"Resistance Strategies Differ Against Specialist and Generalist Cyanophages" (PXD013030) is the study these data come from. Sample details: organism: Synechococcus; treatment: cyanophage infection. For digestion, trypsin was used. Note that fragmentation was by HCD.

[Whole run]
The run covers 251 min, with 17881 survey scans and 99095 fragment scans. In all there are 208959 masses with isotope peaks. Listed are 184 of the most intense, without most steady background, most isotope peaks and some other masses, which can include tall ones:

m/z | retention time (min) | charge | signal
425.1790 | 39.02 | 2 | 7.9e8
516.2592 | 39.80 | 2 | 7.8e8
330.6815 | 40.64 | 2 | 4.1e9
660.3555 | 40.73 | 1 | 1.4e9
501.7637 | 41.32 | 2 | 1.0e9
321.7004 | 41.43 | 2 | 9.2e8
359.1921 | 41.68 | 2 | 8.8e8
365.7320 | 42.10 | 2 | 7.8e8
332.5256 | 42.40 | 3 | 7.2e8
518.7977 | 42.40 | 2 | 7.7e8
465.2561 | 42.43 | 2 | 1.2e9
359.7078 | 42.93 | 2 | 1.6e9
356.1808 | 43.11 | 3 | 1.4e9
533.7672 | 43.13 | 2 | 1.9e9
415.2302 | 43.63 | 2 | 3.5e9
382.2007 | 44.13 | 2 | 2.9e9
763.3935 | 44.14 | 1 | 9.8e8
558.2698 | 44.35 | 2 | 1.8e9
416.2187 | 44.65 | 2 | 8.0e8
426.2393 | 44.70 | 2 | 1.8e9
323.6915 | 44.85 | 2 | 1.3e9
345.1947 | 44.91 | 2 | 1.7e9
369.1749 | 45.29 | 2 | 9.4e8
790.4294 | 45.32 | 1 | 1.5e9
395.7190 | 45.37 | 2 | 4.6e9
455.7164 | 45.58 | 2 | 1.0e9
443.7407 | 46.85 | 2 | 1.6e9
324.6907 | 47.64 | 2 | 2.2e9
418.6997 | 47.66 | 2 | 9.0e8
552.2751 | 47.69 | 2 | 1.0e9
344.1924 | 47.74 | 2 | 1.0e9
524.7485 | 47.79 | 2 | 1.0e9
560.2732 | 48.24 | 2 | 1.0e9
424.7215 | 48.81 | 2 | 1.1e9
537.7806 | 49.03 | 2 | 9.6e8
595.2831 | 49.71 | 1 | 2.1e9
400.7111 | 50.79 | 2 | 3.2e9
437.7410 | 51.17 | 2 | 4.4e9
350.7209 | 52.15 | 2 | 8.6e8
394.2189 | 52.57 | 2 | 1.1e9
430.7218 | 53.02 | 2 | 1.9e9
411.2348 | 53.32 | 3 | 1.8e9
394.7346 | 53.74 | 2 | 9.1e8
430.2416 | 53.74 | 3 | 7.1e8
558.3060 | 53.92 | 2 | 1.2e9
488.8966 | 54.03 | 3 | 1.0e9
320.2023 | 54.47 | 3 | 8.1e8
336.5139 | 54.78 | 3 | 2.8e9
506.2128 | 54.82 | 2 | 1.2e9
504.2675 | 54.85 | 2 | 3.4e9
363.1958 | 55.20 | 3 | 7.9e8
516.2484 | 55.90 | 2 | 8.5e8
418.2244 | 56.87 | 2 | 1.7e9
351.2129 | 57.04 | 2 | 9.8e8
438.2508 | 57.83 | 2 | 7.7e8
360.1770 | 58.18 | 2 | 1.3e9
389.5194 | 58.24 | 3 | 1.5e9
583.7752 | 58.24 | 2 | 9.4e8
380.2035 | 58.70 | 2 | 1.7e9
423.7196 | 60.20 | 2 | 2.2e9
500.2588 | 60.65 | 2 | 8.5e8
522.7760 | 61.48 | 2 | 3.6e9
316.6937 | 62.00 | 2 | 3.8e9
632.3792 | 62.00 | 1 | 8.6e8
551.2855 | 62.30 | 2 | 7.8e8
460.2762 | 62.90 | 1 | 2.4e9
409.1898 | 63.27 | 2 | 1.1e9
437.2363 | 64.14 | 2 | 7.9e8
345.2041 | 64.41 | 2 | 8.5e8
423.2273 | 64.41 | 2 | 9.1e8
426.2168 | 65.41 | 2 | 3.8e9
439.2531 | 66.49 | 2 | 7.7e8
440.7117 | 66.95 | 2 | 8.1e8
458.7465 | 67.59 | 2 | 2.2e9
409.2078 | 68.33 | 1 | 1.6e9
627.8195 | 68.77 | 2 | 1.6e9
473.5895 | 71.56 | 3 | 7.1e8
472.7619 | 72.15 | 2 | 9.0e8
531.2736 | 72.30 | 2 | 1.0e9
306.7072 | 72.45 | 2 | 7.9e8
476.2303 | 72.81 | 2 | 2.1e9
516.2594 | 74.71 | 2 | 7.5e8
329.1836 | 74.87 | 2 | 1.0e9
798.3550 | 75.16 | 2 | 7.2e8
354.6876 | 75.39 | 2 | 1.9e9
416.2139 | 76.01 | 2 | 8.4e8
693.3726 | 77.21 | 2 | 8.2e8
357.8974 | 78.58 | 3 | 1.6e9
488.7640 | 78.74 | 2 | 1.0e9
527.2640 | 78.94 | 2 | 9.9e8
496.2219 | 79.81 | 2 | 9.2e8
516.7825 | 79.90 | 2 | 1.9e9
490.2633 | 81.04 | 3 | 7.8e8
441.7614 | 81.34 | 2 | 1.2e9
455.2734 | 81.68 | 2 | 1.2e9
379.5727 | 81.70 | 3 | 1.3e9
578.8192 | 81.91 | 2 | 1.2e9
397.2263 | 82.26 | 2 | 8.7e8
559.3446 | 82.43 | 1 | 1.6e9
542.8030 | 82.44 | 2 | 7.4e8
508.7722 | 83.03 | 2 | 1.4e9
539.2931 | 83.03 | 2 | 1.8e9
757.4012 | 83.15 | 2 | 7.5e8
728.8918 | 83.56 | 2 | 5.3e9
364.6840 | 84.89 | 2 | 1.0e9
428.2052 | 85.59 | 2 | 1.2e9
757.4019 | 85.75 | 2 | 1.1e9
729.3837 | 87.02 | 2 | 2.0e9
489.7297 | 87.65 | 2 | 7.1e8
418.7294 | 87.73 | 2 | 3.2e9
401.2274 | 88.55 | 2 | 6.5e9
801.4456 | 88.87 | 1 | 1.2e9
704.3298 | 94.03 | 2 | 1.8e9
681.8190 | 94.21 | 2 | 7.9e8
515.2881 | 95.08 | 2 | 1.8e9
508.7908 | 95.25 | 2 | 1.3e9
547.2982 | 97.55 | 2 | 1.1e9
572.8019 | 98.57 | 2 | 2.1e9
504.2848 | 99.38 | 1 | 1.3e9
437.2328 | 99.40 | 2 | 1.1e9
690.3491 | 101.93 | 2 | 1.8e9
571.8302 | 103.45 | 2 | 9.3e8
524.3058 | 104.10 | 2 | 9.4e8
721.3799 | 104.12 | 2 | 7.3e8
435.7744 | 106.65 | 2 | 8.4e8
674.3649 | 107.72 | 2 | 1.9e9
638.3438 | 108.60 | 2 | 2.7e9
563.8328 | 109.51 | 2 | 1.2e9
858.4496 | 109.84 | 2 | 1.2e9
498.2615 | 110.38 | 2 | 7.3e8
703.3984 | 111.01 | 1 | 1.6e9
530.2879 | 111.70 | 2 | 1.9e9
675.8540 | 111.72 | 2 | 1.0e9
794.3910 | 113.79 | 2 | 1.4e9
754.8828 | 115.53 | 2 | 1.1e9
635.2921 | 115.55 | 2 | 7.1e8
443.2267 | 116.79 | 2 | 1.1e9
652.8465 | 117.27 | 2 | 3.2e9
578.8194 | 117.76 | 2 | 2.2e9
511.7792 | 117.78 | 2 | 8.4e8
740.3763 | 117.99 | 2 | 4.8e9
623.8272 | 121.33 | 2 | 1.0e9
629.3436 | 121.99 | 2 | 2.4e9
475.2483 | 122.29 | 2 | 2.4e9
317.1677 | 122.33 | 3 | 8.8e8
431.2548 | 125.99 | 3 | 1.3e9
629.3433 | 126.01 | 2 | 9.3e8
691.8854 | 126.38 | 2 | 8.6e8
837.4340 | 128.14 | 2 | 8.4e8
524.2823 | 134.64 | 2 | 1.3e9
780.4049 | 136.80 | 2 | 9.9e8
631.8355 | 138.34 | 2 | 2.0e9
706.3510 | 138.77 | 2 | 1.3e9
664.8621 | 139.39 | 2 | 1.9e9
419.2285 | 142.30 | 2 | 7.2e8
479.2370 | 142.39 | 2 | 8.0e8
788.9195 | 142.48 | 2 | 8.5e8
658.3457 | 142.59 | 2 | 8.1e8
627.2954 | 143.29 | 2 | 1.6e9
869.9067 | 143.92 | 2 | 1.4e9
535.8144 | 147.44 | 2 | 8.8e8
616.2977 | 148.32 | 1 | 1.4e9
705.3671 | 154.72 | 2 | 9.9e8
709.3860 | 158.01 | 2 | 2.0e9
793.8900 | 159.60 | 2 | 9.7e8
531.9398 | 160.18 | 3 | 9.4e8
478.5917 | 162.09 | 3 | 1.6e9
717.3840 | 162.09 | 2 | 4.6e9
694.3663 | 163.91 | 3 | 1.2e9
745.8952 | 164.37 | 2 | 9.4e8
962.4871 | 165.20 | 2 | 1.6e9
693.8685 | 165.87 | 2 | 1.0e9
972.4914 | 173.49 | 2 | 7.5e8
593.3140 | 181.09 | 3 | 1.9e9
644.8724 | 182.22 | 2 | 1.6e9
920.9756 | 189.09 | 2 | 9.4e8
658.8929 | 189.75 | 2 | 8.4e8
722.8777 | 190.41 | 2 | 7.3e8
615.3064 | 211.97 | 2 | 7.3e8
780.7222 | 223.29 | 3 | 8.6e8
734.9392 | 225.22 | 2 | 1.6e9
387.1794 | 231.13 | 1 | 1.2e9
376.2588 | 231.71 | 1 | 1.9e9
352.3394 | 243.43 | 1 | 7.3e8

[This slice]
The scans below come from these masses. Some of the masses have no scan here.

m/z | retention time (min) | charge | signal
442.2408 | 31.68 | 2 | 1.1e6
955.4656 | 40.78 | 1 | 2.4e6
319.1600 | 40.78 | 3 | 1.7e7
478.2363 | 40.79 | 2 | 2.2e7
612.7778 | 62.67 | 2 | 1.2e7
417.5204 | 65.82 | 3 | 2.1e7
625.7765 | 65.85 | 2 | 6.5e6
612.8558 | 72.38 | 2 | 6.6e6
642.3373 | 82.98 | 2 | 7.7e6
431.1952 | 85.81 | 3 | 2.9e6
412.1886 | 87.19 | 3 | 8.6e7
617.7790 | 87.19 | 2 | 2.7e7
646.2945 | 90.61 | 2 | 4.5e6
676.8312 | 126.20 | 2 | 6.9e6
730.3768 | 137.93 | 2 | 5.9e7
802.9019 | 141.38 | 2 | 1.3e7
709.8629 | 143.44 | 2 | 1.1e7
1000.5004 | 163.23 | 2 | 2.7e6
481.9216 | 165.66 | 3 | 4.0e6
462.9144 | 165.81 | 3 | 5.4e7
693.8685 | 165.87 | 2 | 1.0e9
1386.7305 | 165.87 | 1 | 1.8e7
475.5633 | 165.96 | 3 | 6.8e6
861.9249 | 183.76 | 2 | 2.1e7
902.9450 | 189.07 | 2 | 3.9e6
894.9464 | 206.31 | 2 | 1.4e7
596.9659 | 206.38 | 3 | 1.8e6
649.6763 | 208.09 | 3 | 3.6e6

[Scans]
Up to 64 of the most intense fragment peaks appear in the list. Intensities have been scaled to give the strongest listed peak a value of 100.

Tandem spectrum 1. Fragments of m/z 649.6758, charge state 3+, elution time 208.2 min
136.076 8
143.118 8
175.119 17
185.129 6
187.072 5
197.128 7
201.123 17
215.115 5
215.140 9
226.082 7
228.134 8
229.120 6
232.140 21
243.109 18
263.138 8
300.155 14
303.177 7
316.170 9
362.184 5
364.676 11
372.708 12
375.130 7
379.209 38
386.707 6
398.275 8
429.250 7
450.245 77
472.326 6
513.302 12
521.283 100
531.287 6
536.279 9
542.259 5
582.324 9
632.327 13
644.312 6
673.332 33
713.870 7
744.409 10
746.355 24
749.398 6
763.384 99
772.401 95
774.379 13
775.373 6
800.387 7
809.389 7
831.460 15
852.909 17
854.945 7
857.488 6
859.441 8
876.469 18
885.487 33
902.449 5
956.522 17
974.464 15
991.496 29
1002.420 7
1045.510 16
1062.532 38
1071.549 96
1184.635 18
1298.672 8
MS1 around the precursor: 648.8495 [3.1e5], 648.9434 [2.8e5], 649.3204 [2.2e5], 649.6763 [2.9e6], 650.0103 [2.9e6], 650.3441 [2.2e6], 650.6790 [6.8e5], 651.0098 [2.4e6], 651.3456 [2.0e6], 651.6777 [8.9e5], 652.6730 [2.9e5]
Marked peaks:
175.119  y1 +R
232.140  y2 +G
379.209  y3 +F
450.245  y4 +A
521.283  y5 +A
763.384  y7 +NQ
876.469  y8 +I
991.496  y9 +D
1062.532  y10 +A
775.373  y14²⁺
398.275  b4
513.302  b5 +D
673.332  b6 +C[Carbamidomethyl]
772.401  b7 +V
386.707  b7²⁺
885.487  b8 +I
956.522  b9 +A
1071.549  b10 +D
536.279  b10²⁺
1184.635  b11 +I
1298.672  b12 +N
713.870  b13²⁺ +Q
215.115  y2-NH3
362.184  y3-NH3
746.355  y7-NH3
859.441  y8-NH3
974.464  y9-NH3
1045.510  y10-NH3
744.409  a7
857.488  a8
185.129  internal IA
187.072  internal AD
201.123  internal DI-CO
228.134  internal IN
229.120  internal DI
243.109  internal NQ
300.155  internal IAD
375.130  internal VDC[Carbamidomethyl]
Top hit: KLGVDC[Carbamidomethyl]VIADINQAAFGR
Confidence in the match: firm, 99%
Alternatives: none in contention

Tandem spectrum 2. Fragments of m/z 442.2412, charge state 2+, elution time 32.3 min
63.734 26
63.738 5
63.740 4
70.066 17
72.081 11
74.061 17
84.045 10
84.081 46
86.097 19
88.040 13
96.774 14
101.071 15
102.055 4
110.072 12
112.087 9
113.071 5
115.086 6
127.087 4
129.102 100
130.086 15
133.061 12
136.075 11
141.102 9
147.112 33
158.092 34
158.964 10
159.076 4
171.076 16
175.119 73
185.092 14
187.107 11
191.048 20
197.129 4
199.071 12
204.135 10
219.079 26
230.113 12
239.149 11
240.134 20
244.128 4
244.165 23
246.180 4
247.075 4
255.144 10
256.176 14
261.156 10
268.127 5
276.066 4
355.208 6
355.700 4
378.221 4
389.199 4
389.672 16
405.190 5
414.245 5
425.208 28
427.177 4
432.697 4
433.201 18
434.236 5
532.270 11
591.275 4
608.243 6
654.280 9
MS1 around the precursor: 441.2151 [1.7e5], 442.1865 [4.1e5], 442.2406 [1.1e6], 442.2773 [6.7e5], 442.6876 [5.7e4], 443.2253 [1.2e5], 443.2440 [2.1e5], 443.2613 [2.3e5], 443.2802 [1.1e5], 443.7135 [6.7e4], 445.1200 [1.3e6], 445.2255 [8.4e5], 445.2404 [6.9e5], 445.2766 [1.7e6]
Marked peaks: none made
Top hit: not identified

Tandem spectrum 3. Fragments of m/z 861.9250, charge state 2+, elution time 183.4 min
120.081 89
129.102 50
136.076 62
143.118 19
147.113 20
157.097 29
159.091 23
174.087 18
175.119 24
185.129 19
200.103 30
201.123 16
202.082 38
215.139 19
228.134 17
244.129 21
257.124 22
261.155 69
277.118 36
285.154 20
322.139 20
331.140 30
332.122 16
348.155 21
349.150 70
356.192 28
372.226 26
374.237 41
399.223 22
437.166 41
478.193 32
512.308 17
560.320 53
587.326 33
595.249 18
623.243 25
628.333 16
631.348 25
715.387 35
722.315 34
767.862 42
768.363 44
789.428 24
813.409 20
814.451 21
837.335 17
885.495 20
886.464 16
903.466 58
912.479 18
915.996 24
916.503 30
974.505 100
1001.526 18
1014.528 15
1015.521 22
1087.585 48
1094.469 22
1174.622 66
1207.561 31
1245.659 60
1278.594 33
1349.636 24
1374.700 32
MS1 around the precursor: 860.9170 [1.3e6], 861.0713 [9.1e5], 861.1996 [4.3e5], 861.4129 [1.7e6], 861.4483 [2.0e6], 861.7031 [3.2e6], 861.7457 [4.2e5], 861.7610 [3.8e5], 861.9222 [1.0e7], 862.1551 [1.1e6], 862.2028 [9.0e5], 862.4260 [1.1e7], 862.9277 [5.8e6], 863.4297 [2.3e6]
Marked peaks:
1001.526  y10
322.139  b3 +TGY
437.166  b4 +D
623.243  b5 +W
722.315  b6 +V
837.335  b7 +D
1094.469  b9 +KE
1207.561  b10 +L
1278.594  b11 +A
1349.636  b12 +A
767.862  b14²⁺ +QG
228.134  y3-H2O
356.192  y4-H2O
595.249  a5
136.076  Y immonium
159.091  W immonium
768.363  b14²⁺ M+1
Top hit: TGYDWVDKELAAQGVA
Confidence in the match: good, 90%
Alternatives: none in contention

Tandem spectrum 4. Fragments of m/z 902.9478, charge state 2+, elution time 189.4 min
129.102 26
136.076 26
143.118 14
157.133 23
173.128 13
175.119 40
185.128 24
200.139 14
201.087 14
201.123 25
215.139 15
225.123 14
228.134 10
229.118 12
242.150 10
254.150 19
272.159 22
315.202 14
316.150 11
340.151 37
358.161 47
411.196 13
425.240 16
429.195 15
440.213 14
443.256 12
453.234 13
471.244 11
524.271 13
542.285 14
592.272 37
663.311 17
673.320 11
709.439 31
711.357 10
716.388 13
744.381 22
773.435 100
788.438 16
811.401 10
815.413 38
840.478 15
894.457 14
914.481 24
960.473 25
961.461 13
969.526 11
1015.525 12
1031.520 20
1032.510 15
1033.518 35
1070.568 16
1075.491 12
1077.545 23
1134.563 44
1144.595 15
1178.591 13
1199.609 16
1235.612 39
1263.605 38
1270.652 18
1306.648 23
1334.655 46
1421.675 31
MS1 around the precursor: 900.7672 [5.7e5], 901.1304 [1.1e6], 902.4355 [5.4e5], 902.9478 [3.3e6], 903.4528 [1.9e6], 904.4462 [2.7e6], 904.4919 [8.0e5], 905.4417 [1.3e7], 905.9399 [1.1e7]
Marked peaks:
175.119  y1 +R
773.435  y7
1033.518  y9 +EM
1134.563  y10 +T
1263.605  y11 +E
1334.655  y12 +A
358.161  b3 +ELD
471.244  b4 +I
542.285  b5 +A
709.439  y7-CH4SO
840.478  y8-CH4SO
969.526  y9-CH4SO
1070.568  y10-CH4SO
1199.609  y11-CH4SO
1270.652  y12-CH4SO
225.123  b2-H2O
340.151  b3-H2O
453.234  b4-H2O
524.271  b5-H2O
215.139  a2
429.195  internal DIAE
Top hit: ELDIAETEMPGLM[Oxidation]ALR
Confidence in the match: good, 90%
Alternatives: none in contention

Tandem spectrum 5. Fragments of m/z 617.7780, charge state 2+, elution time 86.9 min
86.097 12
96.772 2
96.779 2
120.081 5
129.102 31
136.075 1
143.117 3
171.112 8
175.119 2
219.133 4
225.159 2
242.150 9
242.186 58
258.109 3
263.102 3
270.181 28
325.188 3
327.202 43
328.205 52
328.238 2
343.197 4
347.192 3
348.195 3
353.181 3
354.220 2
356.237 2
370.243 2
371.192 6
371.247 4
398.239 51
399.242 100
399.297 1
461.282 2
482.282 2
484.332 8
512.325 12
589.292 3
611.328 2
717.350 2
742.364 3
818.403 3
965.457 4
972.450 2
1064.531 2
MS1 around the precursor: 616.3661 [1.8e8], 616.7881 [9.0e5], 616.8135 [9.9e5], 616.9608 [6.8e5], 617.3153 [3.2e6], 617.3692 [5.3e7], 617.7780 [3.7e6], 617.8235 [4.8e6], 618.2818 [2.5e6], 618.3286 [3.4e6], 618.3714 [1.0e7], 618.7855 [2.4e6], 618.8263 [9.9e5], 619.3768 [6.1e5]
Marked peaks:
175.119  y1 +R
482.282  y4 +AHV
611.328  y5 +E
742.364  y6 +M
972.450  y8 +ET
263.102  b2 +FD
120.081  F immonium
Top hit: FDETMEAHVR
Confidence in the match: good, 90%
Alternatives: none in contention

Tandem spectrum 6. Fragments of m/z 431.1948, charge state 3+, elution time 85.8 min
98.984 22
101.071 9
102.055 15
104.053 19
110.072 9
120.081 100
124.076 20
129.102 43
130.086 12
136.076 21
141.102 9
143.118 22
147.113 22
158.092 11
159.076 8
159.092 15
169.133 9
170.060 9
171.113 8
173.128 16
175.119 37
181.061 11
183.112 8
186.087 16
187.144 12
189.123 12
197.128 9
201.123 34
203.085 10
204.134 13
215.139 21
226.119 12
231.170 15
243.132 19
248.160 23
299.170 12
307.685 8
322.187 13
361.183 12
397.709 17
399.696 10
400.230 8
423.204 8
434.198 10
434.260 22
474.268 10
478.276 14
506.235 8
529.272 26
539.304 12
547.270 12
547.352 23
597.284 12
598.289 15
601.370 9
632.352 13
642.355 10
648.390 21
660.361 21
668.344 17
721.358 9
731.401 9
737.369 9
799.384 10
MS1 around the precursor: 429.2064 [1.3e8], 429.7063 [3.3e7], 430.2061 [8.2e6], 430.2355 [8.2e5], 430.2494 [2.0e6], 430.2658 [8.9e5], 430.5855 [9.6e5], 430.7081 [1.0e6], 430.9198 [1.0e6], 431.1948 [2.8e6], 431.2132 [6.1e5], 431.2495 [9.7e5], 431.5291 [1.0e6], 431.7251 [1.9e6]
Marked peaks:
175.119  y1 +R
539.304  y4 +AH[Carbamidomethyl]V
668.344  y5 +E
799.384  y6 +M
158.092  y1-NH3
506.235  y8-H2O²⁺
102.055  E immonium
104.053  M immonium
110.072  H immonium
120.081  F immonium
Top hit: FDETMEAH[Carbamidomethyl]VR
Confidence in the match: tentative, 40%
Alternatives: other - tentative, 60%

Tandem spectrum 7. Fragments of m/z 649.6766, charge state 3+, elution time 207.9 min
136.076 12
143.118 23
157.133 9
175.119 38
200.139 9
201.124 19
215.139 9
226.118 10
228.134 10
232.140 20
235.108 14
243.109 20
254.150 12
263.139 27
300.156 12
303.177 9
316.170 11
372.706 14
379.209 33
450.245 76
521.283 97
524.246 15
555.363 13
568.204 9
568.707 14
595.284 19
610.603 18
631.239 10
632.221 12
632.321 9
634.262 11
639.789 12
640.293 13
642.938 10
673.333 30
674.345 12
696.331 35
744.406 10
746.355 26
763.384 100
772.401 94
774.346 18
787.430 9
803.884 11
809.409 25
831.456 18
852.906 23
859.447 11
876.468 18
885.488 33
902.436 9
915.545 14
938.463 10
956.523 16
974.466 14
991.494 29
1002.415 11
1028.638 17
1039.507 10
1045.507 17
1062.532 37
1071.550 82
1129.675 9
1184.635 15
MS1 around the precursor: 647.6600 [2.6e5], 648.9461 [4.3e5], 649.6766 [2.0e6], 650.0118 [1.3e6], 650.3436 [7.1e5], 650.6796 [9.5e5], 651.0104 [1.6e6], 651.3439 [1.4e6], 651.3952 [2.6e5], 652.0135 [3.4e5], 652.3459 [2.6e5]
Same precursor as scan 1 and at about the same time. Shared peaks include that scan's y2, y3, y4, y5, y7, y8, y9 and y10.
Marked peaks:
175.119  y1 +R
232.140  y2 +G
379.209  y3 +F
450.245  y4 +A
521.283  y5 +A
763.384  y7 +NQ
876.468  y8 +I
991.494  y9 +D
1062.532  y10 +A
673.333  b6
772.401  b7 +V
885.488  b8 +I
956.523  b9 +A
1071.550  b10 +D
1184.635  b11 +I
632.321  y6-NH3
746.355  y7-NH3
859.447  y8-NH3
974.466  y9-NH3
1045.507  y10-NH3
744.406  a7
200.139  internal IN-CO
228.134  internal IN
243.109  internal NQ
300.156  internal IAD
Top hit: KLGVDC[Carbamidomethyl]VIADINQAAFGR
Confidence in the match: firm, 99%
Alternatives: none in contention

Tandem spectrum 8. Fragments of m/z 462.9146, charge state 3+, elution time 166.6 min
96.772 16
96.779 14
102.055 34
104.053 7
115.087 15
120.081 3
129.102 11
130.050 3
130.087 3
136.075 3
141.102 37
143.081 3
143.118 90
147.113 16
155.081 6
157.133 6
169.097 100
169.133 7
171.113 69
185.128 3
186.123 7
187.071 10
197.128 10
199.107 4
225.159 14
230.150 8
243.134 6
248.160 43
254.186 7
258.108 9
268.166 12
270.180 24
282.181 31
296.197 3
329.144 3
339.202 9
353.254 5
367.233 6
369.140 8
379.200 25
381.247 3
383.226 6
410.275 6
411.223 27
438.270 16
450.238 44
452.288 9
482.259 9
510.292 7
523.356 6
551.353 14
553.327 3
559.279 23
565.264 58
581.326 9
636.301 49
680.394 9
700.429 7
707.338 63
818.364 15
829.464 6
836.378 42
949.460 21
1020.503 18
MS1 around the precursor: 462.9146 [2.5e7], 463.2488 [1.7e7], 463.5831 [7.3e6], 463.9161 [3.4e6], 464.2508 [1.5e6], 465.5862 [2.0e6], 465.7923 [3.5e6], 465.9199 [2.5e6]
Marked peaks:
147.113  y1 +K
248.160  y2 +T
379.200  y3 +M
450.238  y4 +A
565.264  y5 +D
636.301  y6 +A
707.338  y7 +A
836.378  y8 +E
949.460  y9 +I
1020.503  y10 +A
559.279  y11²⁺ +P
171.113  b2 +GL
270.180  b3 +V
367.233  b4 +P
438.270  b5 +A
551.353  b6 +I
680.394  b7 +E
129.102  y1-H2O
130.087  y1-NH3
230.150  y2-H2O
818.364  y8-H2O
143.118  a2
410.275  a5
523.356  a6
115.087  internal AA-CO
141.102  internal PA-CO
143.081  internal AA
157.133  internal AI-CO
169.097  internal PA
169.133  internal VP-CO
185.128  internal AI
187.071  internal AD
197.128  internal VP
243.134  internal IE
258.108  internal AAD
268.166  internal VPA
282.181  internal PAI
329.144  internal AADA
381.247  internal LVPA
411.223  internal PAIE
482.259  internal PAIEA
102.055  E immonium
104.053  M immonium
Top hit: GLVPAIEAADAMTK
Confidence in the match: firm, 99%
Alternatives: none in contention

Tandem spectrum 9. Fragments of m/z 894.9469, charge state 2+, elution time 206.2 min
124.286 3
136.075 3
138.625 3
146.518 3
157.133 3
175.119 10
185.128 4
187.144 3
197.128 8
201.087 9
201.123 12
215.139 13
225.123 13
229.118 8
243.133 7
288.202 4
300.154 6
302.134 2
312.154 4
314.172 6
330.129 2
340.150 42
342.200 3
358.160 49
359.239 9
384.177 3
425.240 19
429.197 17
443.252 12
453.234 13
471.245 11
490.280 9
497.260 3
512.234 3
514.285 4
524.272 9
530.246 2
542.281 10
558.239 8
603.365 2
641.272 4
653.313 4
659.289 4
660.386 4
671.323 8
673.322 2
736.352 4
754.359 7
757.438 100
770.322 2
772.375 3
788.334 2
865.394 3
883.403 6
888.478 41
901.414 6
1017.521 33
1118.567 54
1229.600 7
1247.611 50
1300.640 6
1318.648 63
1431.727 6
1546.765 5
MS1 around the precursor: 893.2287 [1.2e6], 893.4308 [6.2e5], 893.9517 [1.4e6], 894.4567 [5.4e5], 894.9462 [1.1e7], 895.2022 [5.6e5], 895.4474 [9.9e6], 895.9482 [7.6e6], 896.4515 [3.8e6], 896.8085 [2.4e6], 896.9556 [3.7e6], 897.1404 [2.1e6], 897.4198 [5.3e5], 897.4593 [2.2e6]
Compared with scan 4, this peptide measures about 16.00 Da lighter. Shared peaks include scan 4's b3, b4, b5 and y1. Shifted by that mass: scan 4's y7 to 757.438, y9 to 1017.521, y10 to 1118.567, y11 to 1247.611, y12 to 1318.648.
Marked peaks:
175.119  y1 +R
288.202  y2 +L
359.239  y3 +A
490.280  y4 +M
603.365  y5 +L
660.386  y6 +G
757.438  y7 +P
888.478  y8 +M
1017.521  y9 +E
1118.567  y10 +T
1247.611  y11 +E
1318.648  y12 +A
1431.727  y13 +I
1546.765  y14 +D
243.133  b2 +EL
358.160  b3 +D
471.245  b4 +I
542.281  b5 +A
671.323  b6 +E
772.375  b7 +T
901.414  b8 +E
1229.600  y11-H2O
1300.640  y12-H2O
225.123  b2-H2O
340.150  b3-H2O
453.234  b4-H2O
524.272  b5-H2O
653.313  b6-H2O
754.359  b7-H2O
883.403  b8-H2O
215.139  a2
443.252  a4
514.285  a5
157.133  internal IA-CO
185.128  internal IA
201.087  internal AE
201.123  internal LD-CO
229.118  internal LD
300.154  internal DIA
302.134  internal AET
314.172  internal IAE
342.200  internal LDI
429.197  internal DIAE
Top hit: ELDIAETEMPGLMALR
Confidence in the match: firm, 99%
Alternatives: none in contention

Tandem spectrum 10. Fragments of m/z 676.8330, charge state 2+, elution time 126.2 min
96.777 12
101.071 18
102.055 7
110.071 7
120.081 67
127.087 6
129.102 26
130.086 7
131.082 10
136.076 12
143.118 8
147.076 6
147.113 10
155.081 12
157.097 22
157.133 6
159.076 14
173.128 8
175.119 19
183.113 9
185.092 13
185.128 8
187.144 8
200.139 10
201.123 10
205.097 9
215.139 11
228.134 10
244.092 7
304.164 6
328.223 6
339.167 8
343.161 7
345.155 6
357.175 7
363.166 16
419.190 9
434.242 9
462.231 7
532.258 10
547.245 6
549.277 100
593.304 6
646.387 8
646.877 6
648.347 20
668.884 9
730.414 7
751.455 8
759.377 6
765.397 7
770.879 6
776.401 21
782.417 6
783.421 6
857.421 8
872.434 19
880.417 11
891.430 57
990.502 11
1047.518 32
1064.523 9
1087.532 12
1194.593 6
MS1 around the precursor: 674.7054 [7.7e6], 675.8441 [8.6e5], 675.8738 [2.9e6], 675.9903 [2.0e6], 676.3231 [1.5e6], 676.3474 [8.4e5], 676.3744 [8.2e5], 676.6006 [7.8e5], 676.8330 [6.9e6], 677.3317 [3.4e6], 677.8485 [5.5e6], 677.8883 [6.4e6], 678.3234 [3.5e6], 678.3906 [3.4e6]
Marked peaks:
175.119  y1 +R
549.277  y4 +PYN
648.347  y5 +V
776.401  y6 +Q
891.430  y7 +D
990.502  y8 +V
1047.518  y9 +G
1194.593  y10 +F
159.076  b2 +SA
363.166  b4 +FG
462.231  b5 +V
532.258  y4-NH3
759.377  y6-NH3
345.155  b4-H2O
131.082  a2
434.242  a5
129.102  internal GV-CO
157.097  internal GV
200.139  internal QV-CO
205.097  internal FG
228.134  internal QV
244.092  internal DQ
304.164  internal FGV
343.161  internal VDQ
419.190  internal FGVD
101.071  Q immonium
120.081  F immonium
136.076  Y immonium
Top hit: SAFGVDQVPYNR
Confidence in the match: firm, 99%
Alternatives: none in contention

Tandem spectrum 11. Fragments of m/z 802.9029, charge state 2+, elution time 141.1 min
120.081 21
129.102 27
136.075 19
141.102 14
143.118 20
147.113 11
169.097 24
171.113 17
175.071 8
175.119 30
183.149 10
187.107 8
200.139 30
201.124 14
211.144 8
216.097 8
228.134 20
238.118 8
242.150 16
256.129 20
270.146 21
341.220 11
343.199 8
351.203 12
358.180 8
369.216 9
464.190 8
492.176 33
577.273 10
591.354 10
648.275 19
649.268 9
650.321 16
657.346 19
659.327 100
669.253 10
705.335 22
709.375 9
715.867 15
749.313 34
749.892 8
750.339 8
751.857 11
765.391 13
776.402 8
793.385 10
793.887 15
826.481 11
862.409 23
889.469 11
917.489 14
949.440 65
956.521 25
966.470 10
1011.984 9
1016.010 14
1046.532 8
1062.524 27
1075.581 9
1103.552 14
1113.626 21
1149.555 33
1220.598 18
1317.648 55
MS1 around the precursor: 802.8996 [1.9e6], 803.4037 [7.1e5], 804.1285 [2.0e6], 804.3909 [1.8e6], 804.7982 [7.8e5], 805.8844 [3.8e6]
Marked peaks:
492.176  y4
648.275  y5 +R
862.409  y7 +LT
949.440  y8 +S
1062.524  y9 +L
1149.555  y10 +S
1220.598  y11 +A
1317.648  y12 +P
659.327  y12²⁺
715.867  y13²⁺ +L
175.071  b2 +SS
1113.626  b11
650.321  y12-H2O²⁺
270.146  b3-H2O
141.102  internal PA-CO
169.097  internal PA
183.149  internal LP-CO
201.124  internal SL
211.144  internal LP
238.118  internal PAS-H2O
256.129  internal PAS
369.216  internal SLPA
Top hit: SSLPASLSLTRPC[Carbamidomethyl]SE
Confidence in the match: firm, 99%
Alternatives: none in contention

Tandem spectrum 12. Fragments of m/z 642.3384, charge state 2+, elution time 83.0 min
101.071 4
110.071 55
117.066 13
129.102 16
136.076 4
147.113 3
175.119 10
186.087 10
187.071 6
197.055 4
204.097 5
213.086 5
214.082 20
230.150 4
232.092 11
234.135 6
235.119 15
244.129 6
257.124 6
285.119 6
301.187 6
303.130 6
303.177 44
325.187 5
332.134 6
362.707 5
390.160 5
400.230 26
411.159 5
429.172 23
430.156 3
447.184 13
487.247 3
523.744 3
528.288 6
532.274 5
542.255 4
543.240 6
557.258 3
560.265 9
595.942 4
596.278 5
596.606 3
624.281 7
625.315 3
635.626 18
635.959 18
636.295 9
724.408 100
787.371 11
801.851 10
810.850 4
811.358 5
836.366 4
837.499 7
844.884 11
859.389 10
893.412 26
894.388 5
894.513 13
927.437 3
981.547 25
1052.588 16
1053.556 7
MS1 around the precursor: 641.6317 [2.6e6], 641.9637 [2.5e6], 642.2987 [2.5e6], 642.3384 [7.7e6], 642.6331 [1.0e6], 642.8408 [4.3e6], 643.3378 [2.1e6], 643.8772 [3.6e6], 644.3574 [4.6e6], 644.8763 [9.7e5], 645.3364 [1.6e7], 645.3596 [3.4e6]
Marked peaks:
175.119  y1 +R
303.177  y2 +Q
400.230  y3 +P
528.288  y4 +Q
724.408  y6 +PV
362.707  y6²⁺
837.499  y7 +L
894.513  y8 +G
981.547  y9 +S
1052.588  y10 +A
232.092  b2 +[Carbamidomethyl]-SS
303.130  b3 +A
390.160  b4 +S
447.184  b5 +G
560.265  b6 +L
214.082  b2-H2O
285.119  b3-H2O
429.172  b5-H2O
542.255  b6-H2O
117.066  a1
204.097  a2
532.274  a6
325.187  internal PVQ
101.071  Q immonium
Top hit: [Carbamidomethyl]-SSASGLPVQPQR
Confidence in the match: tentative, 60%
Alternatives: other - tentative, 40%

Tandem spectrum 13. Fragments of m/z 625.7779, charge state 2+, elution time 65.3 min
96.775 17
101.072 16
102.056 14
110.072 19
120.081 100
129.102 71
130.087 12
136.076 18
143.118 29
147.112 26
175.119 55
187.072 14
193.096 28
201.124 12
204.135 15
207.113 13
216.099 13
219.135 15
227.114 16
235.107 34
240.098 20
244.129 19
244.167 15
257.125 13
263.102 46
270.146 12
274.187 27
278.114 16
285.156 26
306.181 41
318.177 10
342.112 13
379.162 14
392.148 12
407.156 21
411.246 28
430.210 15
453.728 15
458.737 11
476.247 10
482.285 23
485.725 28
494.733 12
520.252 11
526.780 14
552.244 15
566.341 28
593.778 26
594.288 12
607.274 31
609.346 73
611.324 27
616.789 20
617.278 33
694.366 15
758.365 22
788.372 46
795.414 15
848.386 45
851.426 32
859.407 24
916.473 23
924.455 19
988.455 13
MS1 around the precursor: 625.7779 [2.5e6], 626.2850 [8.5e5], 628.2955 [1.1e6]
Relative to scan 5, this peptide measures about 16.00 Da heavier. The peaks in common include scan 5's b2, y1, y4 and y5. Moved by the same mass: scan 5's y6 to 758.365, y8 to 988.455.
Marked peaks:
175.119  y1 +R
274.187  y2 +V
411.246  y3 +H
482.285  y4 +A
611.324  y5 +E
758.365  y6 +M[Oxidation]
859.407  y7 +T
430.210  y7²⁺
988.455  y8 +E
494.733  y8²⁺
552.244  y9²⁺ +D
263.102  b2 +FD
392.148  b3 +E
694.366  y6-CH4SO
795.414  y7-CH4SO
924.455  y8-CH4SO
485.725  y8-H2O²⁺
235.107  a2
593.778  p-CH4SO²⁺
102.056  E immonium
110.072  H immonium
120.081  F immonium
Top hit: FDETM[Oxidation]EAHVR
Confidence in the match: firm, 99%
Alternatives: none in contention

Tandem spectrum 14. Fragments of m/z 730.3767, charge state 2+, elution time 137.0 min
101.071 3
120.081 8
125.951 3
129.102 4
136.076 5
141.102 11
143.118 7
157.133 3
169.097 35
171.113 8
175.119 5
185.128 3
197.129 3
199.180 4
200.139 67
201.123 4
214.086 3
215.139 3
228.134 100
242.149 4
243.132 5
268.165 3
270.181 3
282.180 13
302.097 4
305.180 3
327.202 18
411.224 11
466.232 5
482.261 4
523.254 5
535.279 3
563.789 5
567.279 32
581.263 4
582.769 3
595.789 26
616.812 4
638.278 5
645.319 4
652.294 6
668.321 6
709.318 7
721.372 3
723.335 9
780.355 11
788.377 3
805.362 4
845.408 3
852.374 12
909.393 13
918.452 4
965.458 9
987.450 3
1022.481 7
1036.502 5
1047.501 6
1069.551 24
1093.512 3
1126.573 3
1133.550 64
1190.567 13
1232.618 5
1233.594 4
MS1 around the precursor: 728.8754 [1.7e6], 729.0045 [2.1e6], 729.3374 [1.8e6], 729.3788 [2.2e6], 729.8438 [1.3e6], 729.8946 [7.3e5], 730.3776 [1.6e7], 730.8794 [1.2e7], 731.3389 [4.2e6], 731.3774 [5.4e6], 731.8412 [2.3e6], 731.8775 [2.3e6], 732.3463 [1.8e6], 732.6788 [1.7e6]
Marked peaks:
466.232  y4
581.263  y5 +D
652.294  y6 +A
723.335  y7 +A
852.374  y8 +E
965.458  y9 +I
1036.502  y10 +A
1133.550  y11 +P
567.279  y11²⁺
1232.618  y12 +V
616.812  y12²⁺
228.134  b2 +[Carbamidomethyl]-GL
327.202  b3 +V
129.102  y1-H2O
788.377  y8-CH4SO
1069.551  y11-CH4SO
535.279  y11-CH4SO²⁺
200.139  a2
721.372  p-H2O²⁺
141.102  internal PA-CO
157.133  internal AI-CO
169.097  internal PA
185.128  internal AI
197.129  internal VP
215.139  internal IE-CO
243.132  internal IE
268.165  internal VPA
282.180  internal PAI
411.224  internal PAIE
482.261  internal PAIEA
Top hit: [Carbamidomethyl]-GLVPAIEAADAM[Oxidation]TK
Confidence in the match: fair, 75%
Alternatives: other - speculative, 25%

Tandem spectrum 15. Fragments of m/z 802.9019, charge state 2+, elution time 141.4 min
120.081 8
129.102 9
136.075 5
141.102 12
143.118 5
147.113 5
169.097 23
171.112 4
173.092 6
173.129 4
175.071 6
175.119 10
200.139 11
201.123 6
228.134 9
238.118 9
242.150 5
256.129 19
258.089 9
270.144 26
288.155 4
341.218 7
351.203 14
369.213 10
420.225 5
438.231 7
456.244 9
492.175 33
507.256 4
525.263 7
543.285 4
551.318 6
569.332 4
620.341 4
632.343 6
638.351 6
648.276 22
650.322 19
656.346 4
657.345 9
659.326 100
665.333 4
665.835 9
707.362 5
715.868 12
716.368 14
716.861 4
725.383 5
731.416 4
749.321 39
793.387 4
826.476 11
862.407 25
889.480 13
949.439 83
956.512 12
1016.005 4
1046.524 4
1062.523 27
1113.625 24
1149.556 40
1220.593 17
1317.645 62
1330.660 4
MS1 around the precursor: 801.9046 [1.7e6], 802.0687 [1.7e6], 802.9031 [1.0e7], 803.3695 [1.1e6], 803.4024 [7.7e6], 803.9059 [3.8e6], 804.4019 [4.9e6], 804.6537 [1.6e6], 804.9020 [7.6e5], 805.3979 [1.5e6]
The same precursor as scan 11 and at about the same time. Shared peaks include scan 11's y7, y8, y9, y10, y11, y12, y12²⁺ and y13²⁺.
Marked peaks:
492.175  y4
648.276  y5 +R
749.321  y6 +T
862.407  y7 +L
949.439  y8 +S
1062.523  y9 +L
1149.556  y10 +S
1220.593  y11 +A
1317.645  y12 +P
659.326  y12²⁺
715.868  y13²⁺ +L
175.071  b2 +SS
288.155  b3 +L
456.244  b5 +PA
1113.625  b11
650.322  y12-H2O²⁺
270.144  b3-H2O
438.231  b5-H2O
525.263  b6-H2O
638.351  b7-H2O
725.383  b8-H2O
141.102  internal PA-CO
169.097  internal PA
173.129  internal SL-CO
201.123  internal SL
238.118  internal PAS-H2O
256.129  internal PAS
258.089  internal PC[Carbamidomethyl]
369.213  internal SLPA
569.332  internal PASLSL
716.368  y13²⁺ M+1
Top hit: SSLPASLSLTRPC[Carbamidomethyl]SE
Confidence in the match: firm, 99%
Alternatives: none in contention

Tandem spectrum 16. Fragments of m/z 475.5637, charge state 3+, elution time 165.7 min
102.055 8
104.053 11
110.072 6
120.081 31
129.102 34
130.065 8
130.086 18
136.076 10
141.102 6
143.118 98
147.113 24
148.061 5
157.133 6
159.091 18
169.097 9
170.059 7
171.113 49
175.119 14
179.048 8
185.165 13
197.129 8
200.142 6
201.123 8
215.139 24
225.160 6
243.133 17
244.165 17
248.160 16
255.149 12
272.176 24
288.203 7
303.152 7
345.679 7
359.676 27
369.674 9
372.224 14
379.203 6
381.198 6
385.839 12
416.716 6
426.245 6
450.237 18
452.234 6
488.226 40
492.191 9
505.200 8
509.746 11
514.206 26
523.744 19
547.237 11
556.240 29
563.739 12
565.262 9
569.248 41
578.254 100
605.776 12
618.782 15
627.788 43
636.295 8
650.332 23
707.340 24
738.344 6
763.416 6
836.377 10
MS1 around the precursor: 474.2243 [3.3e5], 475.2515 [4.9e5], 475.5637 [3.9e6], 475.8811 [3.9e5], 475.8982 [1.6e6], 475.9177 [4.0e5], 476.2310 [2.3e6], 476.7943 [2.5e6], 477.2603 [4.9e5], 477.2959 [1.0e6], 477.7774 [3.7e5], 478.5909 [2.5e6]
Compared with scan 8, the neutral mass is about 37.95 Da heavier. Recurring here: that scan's b2, y1, y2, y3, y4, y5, y6 and y7. Moved by the same mass, divided by the ion's charge: scan 8's y11²⁺ to 578.254.
Marked peaks:
147.113  y1 +K
248.160  y2 +T
379.203  y3 +M
450.237  y4 +A
565.262  y5 +D
636.295  y6 +A
707.340  y7 +A
578.254  y11²⁺
385.839  y11³⁺
627.788  y12²⁺ +V
171.113  b2 +GL
129.102  y1-H2O
130.086  y1-NH3
569.248  y11-H2O²⁺
618.782  y12-H2O²⁺
143.118  a2
141.102  internal PA-CO
169.097  internal PA
197.129  internal VP
104.053  M immonium
Top hit: GLVPAIEAADAMTK and a calcium ion in place of two protons (+37.947 Da), position not fixed by the fragments
Confidence in the match: good, 90%
Alternatives: none in contention

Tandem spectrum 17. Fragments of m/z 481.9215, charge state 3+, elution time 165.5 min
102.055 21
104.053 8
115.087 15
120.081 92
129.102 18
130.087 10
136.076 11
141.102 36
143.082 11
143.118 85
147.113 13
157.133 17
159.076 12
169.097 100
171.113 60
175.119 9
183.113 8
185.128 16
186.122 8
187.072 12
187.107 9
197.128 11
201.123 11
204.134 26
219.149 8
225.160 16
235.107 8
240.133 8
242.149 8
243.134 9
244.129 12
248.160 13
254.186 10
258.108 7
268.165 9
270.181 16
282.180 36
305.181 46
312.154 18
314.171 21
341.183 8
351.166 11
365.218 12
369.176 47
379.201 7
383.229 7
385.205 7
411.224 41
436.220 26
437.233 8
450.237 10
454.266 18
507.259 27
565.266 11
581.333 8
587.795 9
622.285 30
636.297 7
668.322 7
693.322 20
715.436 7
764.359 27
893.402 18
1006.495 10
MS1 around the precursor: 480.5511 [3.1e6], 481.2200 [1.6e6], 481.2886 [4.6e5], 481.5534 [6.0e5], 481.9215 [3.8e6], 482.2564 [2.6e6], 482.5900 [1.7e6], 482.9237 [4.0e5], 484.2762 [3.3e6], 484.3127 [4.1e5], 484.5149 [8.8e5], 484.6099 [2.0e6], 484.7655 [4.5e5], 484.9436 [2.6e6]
Marked peaks:
147.113  y1 +K
248.160  y2 +T
436.220  y3 +M[Carbamidomethyl]
507.259  y4 +A
622.285  y5 +D
693.322  y6 +A
764.359  y7 +A
893.402  y8 +E
1006.495  y9 +I
587.795  y11²⁺ +PA
171.113  b2 +GL
270.181  b3 +V
129.102  y1-H2O
130.087  y1-NH3
143.118  a2
258.108  internal AAD
268.165  internal VPA
282.180  internal PAI
314.171  internal AIE
385.205  internal AIEA
411.224  internal PAIE
102.055  E immonium
104.053  M immonium
Top hit: GLVPAIEAADAM[Carbamidomethyl]TK
Confidence in the match: tentative, 45%
Alternatives: GLVPAIEAAD[Carbamidomethyl]AMTK - speculative, 15%; GLVPAIEAADAMTK[Carbamidomethyl] - speculative, 10%; other - speculative, 30%
The peaks do not settle the modification site.

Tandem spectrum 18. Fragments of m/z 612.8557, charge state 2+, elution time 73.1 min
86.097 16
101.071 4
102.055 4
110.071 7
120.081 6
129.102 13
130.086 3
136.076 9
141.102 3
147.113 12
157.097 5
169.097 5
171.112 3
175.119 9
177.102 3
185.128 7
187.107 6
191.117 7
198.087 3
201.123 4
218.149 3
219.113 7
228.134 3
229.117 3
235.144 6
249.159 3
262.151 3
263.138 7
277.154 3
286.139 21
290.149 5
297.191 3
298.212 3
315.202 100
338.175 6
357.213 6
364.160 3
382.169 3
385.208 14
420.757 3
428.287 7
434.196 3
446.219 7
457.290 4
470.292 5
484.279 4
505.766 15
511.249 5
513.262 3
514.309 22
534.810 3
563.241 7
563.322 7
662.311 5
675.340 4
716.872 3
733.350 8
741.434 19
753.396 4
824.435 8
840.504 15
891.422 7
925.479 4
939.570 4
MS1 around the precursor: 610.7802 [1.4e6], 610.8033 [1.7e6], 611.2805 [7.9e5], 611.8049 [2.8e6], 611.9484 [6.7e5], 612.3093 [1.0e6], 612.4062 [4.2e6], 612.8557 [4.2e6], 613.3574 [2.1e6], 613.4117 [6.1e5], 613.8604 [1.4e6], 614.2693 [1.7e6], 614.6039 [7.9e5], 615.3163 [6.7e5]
Marked peaks:
175.119  y1 +R
457.290  y4 +PGK
514.309  y5 +G
741.434  y7 +QV
840.504  y8 +V
420.757  y8²⁺
939.570  y9 +V
470.292  y9²⁺
534.810  y10²⁺ +E
563.322  y11²⁺ +G
157.097  b2 +VG
286.139  b3 +E
385.208  b4 +V
484.279  b5 +V
129.102  a2
357.213  a4
101.071  Q immonium
102.055  E immonium
Top hit: VGEVVQVGPGKR
Confidence in the match: firm, 99%
Alternatives: none in contention

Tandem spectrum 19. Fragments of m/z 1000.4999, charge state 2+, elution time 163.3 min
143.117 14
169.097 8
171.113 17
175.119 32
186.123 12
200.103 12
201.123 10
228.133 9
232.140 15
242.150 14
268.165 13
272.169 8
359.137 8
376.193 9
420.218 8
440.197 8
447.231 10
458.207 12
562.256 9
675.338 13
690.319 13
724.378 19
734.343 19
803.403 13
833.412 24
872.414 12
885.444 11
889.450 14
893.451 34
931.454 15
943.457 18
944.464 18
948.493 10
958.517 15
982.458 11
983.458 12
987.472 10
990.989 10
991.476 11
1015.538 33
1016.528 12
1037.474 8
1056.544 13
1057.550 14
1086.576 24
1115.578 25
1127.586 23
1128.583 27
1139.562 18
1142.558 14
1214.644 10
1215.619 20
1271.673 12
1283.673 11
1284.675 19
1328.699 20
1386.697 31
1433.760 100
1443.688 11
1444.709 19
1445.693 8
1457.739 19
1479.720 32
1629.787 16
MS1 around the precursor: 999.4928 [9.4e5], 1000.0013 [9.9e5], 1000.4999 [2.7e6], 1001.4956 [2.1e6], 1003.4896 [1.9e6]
Marked peaks:
175.119  y1 +R
232.140  y2 +G
376.193  y4 +GS
447.231  y5 +A
562.256  y6 +D
690.319  y7 +Q
803.403  y8 +I
931.454  y9 +Q
1115.578  y11 +LA
1214.644  y12 +V
1271.673  y13 +G
1386.697  y14 +N[Deamidated]
1457.739  y15 +A
885.444  b9
169.097  b2-H2O
268.165  b3-H2O
Top hit: VSVEQAN[Deamidated]GVLAQIQDAGSGR
Confidence in the match: good, 90%
Alternatives: none in contention

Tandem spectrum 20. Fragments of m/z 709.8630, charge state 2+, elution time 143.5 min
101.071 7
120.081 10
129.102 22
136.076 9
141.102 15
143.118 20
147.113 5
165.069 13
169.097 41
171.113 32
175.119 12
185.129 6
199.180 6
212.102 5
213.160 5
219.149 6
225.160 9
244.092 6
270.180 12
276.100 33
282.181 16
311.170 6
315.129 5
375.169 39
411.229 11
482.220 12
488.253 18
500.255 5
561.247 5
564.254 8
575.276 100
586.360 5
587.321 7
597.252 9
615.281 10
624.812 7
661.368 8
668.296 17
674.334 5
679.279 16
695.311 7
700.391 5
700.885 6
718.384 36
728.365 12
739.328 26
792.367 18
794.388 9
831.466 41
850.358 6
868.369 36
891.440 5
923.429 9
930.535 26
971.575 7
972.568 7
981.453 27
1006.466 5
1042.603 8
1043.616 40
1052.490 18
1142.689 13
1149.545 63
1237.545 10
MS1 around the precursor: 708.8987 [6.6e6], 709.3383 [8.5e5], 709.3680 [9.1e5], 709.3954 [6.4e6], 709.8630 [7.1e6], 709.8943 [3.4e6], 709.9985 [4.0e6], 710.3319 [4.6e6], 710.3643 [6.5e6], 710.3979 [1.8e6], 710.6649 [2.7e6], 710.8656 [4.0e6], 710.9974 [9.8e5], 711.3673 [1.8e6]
Against scan 8, this peptide measures about 31.99 Da heavier. Shared peaks include scan 8's b2, b3 and y1. Shifted by that mass: scan 8's y5 to 597.252, y6 to 668.296, y7 to 739.328, y8 to 868.369, y9 to 981.453.
Marked peaks:
147.113  y1 +K
597.252  y5
668.296  y6 +A
739.328  y7 +A
868.369  y8 +E
981.453  y9 +I
1052.490  y10 +A
1149.545  y11 +P
575.276  y11²⁺
624.812  y12²⁺ +V
171.113  b2 +GL
270.180  b3 +V
129.102  y1-H2O
850.358  y8-H2O
143.118  a2
282.181  internal PAI
Top hit: GLVPAIEAADAM[Dioxidation]TK
Confidence in the match: good, 90%
Alternatives: none in contention

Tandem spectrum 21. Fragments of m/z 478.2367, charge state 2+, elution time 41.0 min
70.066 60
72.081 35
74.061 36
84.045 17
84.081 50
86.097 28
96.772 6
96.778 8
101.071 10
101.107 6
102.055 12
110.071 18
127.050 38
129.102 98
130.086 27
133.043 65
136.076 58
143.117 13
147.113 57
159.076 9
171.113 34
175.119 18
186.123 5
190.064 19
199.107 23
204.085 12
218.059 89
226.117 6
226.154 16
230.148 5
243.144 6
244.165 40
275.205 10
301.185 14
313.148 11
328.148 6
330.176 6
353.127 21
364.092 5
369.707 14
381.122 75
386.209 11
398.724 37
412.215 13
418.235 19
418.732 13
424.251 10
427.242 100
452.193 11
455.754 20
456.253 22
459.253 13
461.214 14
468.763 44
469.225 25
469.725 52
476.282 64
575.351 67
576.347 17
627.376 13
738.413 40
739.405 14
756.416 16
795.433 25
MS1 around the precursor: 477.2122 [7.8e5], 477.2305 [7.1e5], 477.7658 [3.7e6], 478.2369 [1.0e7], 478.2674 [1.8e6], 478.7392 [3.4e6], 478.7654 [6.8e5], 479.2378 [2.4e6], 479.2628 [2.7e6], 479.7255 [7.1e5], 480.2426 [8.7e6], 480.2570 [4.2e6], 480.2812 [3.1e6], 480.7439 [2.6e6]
Marked peaks:
147.113  y1 +K
275.205  y2 +K
476.282  y4 +SN
575.351  y5 +V
738.413  y6 +Y
369.707  y6²⁺
795.433  y7 +G
218.059  b2 +C[Carbamidomethyl]G
381.122  b3 +Y
129.102  y1-H2O
130.086  y1-NH3
459.253  y4-NH3
133.043  a1
190.064  a2
353.127  a3
469.725  p-NH3²⁺
243.144  internal NK
330.176  internal SNK
72.081  V immonium
84.081  K-NH3 immonium
101.107  K immonium
136.076  Y immonium
Top hit: C[Carbamidomethyl]GYVSNKK
Confidence in the match: firm, 99%
Alternatives: none in contention

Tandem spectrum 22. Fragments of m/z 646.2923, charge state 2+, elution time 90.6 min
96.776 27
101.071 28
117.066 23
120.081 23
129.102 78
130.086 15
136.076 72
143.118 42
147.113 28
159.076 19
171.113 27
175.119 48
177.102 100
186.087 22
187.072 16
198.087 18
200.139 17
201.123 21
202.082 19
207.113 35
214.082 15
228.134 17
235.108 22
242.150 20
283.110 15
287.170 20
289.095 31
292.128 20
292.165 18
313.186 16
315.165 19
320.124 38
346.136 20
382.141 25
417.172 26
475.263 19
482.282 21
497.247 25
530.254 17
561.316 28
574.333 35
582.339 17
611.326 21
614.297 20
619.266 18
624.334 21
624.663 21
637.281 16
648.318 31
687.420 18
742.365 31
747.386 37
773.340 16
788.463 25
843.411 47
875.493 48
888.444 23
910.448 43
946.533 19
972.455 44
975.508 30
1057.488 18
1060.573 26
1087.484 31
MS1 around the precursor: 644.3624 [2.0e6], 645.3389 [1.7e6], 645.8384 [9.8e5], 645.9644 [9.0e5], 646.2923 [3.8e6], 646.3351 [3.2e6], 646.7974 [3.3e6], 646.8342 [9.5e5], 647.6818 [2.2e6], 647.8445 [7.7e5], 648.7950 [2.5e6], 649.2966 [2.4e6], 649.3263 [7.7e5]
Against scan 5, the neutral mass is about 57.03 Da heavier. Shared peaks include that scan's y1, y4, y5, y6 and y8. Shifted by that mass: that scan's b2 to 320.124.
Marked peaks:
175.119  y1 +R
482.282  y4 +AHV
611.326  y5 +E
742.365  y6 +M
843.411  y7 +T
972.455  y8 +E
1087.484  y9 +D
320.124  b2 +[Carbamidomethyl]-FD
177.102  a1
292.128  a2
637.281  p-H2O²⁺
120.081  F immonium
Top hit: [Carbamidomethyl]-FDETMEAHVR
Confidence in the match: fair, 80%
Alternatives: other - speculative, 20%

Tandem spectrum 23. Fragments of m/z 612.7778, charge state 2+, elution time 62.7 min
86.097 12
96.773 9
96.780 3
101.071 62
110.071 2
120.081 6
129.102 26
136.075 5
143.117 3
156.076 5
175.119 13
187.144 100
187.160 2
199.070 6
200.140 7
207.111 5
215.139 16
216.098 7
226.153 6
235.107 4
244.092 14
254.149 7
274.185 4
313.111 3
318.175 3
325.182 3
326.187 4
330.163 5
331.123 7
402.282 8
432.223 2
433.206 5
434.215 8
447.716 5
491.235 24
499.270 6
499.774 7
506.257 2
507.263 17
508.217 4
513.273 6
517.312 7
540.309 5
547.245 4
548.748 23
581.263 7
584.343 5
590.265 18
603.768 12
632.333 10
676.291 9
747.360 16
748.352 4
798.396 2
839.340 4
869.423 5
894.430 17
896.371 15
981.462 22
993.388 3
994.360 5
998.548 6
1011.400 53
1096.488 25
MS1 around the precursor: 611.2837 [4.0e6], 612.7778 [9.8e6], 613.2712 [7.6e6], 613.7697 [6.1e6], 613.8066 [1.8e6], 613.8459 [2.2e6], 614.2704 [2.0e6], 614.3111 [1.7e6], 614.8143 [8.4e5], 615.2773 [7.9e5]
Marked peaks: none made
Top hit: unassigned

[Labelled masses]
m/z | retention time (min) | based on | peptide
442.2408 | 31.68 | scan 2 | unknown
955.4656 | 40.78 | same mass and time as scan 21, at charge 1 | C[Carbamidomethyl]GYVSNKK
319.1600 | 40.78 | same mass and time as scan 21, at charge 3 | C[Carbamidomethyl]GYVSNKK
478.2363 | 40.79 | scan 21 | C[Carbamidomethyl]GYVSNKK
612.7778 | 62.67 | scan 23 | unknown
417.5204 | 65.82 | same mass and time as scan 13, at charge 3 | FDETM[Oxidation]EAHVR
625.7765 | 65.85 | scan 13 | FDETM[Oxidation]EAHVR
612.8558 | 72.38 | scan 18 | VGEVVQVGPGKR
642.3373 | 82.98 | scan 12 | [Carbamidomethyl]-SSASGLPVQPQR (uncertain)
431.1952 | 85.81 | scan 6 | FDETMEAH[Carbamidomethyl]VR (only a guess)
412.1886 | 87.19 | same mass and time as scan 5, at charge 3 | FDETMEAHVR
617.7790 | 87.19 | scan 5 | FDETMEAHVR
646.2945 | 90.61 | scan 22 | [Carbamidomethyl]-FDETMEAHVR (uncertain)
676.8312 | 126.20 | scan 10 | SAFGVDQVPYNR
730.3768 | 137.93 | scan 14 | [Carbamidomethyl]-GLVPAIEAADAM[Oxidation]TK (uncertain)
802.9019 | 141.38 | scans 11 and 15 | SSLPASLSLTRPC[Carbamidomethyl]SE
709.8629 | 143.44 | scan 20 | GLVPAIEAADAM[Dioxidation]TK
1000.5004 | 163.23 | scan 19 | VSVEQAN[Deamidated]GVLAQIQDAGSGR
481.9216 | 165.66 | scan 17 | GLVPAIEAADAM[Carbamidomethyl]TK (only a guess)
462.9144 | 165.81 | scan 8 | GLVPAIEAADAMTK
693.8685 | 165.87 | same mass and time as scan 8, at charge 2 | GLVPAIEAADAMTK
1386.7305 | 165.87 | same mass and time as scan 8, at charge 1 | GLVPAIEAADAMTK
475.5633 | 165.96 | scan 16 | GLVPAIEAADAMTK and a calcium ion in place of two protons (+37.947 Da), position not fixed by the fragments
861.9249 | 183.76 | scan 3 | TGYDWVDKELAAQGVA
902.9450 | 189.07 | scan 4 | ELDIAETEMPGLM[Oxidation]ALR
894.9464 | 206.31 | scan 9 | ELDIAETEMPGLMALR
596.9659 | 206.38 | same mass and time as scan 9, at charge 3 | ELDIAETEMPGLMALR
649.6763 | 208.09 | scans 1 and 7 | KLGVDC[Carbamidomethyl]VIADINQAAFGR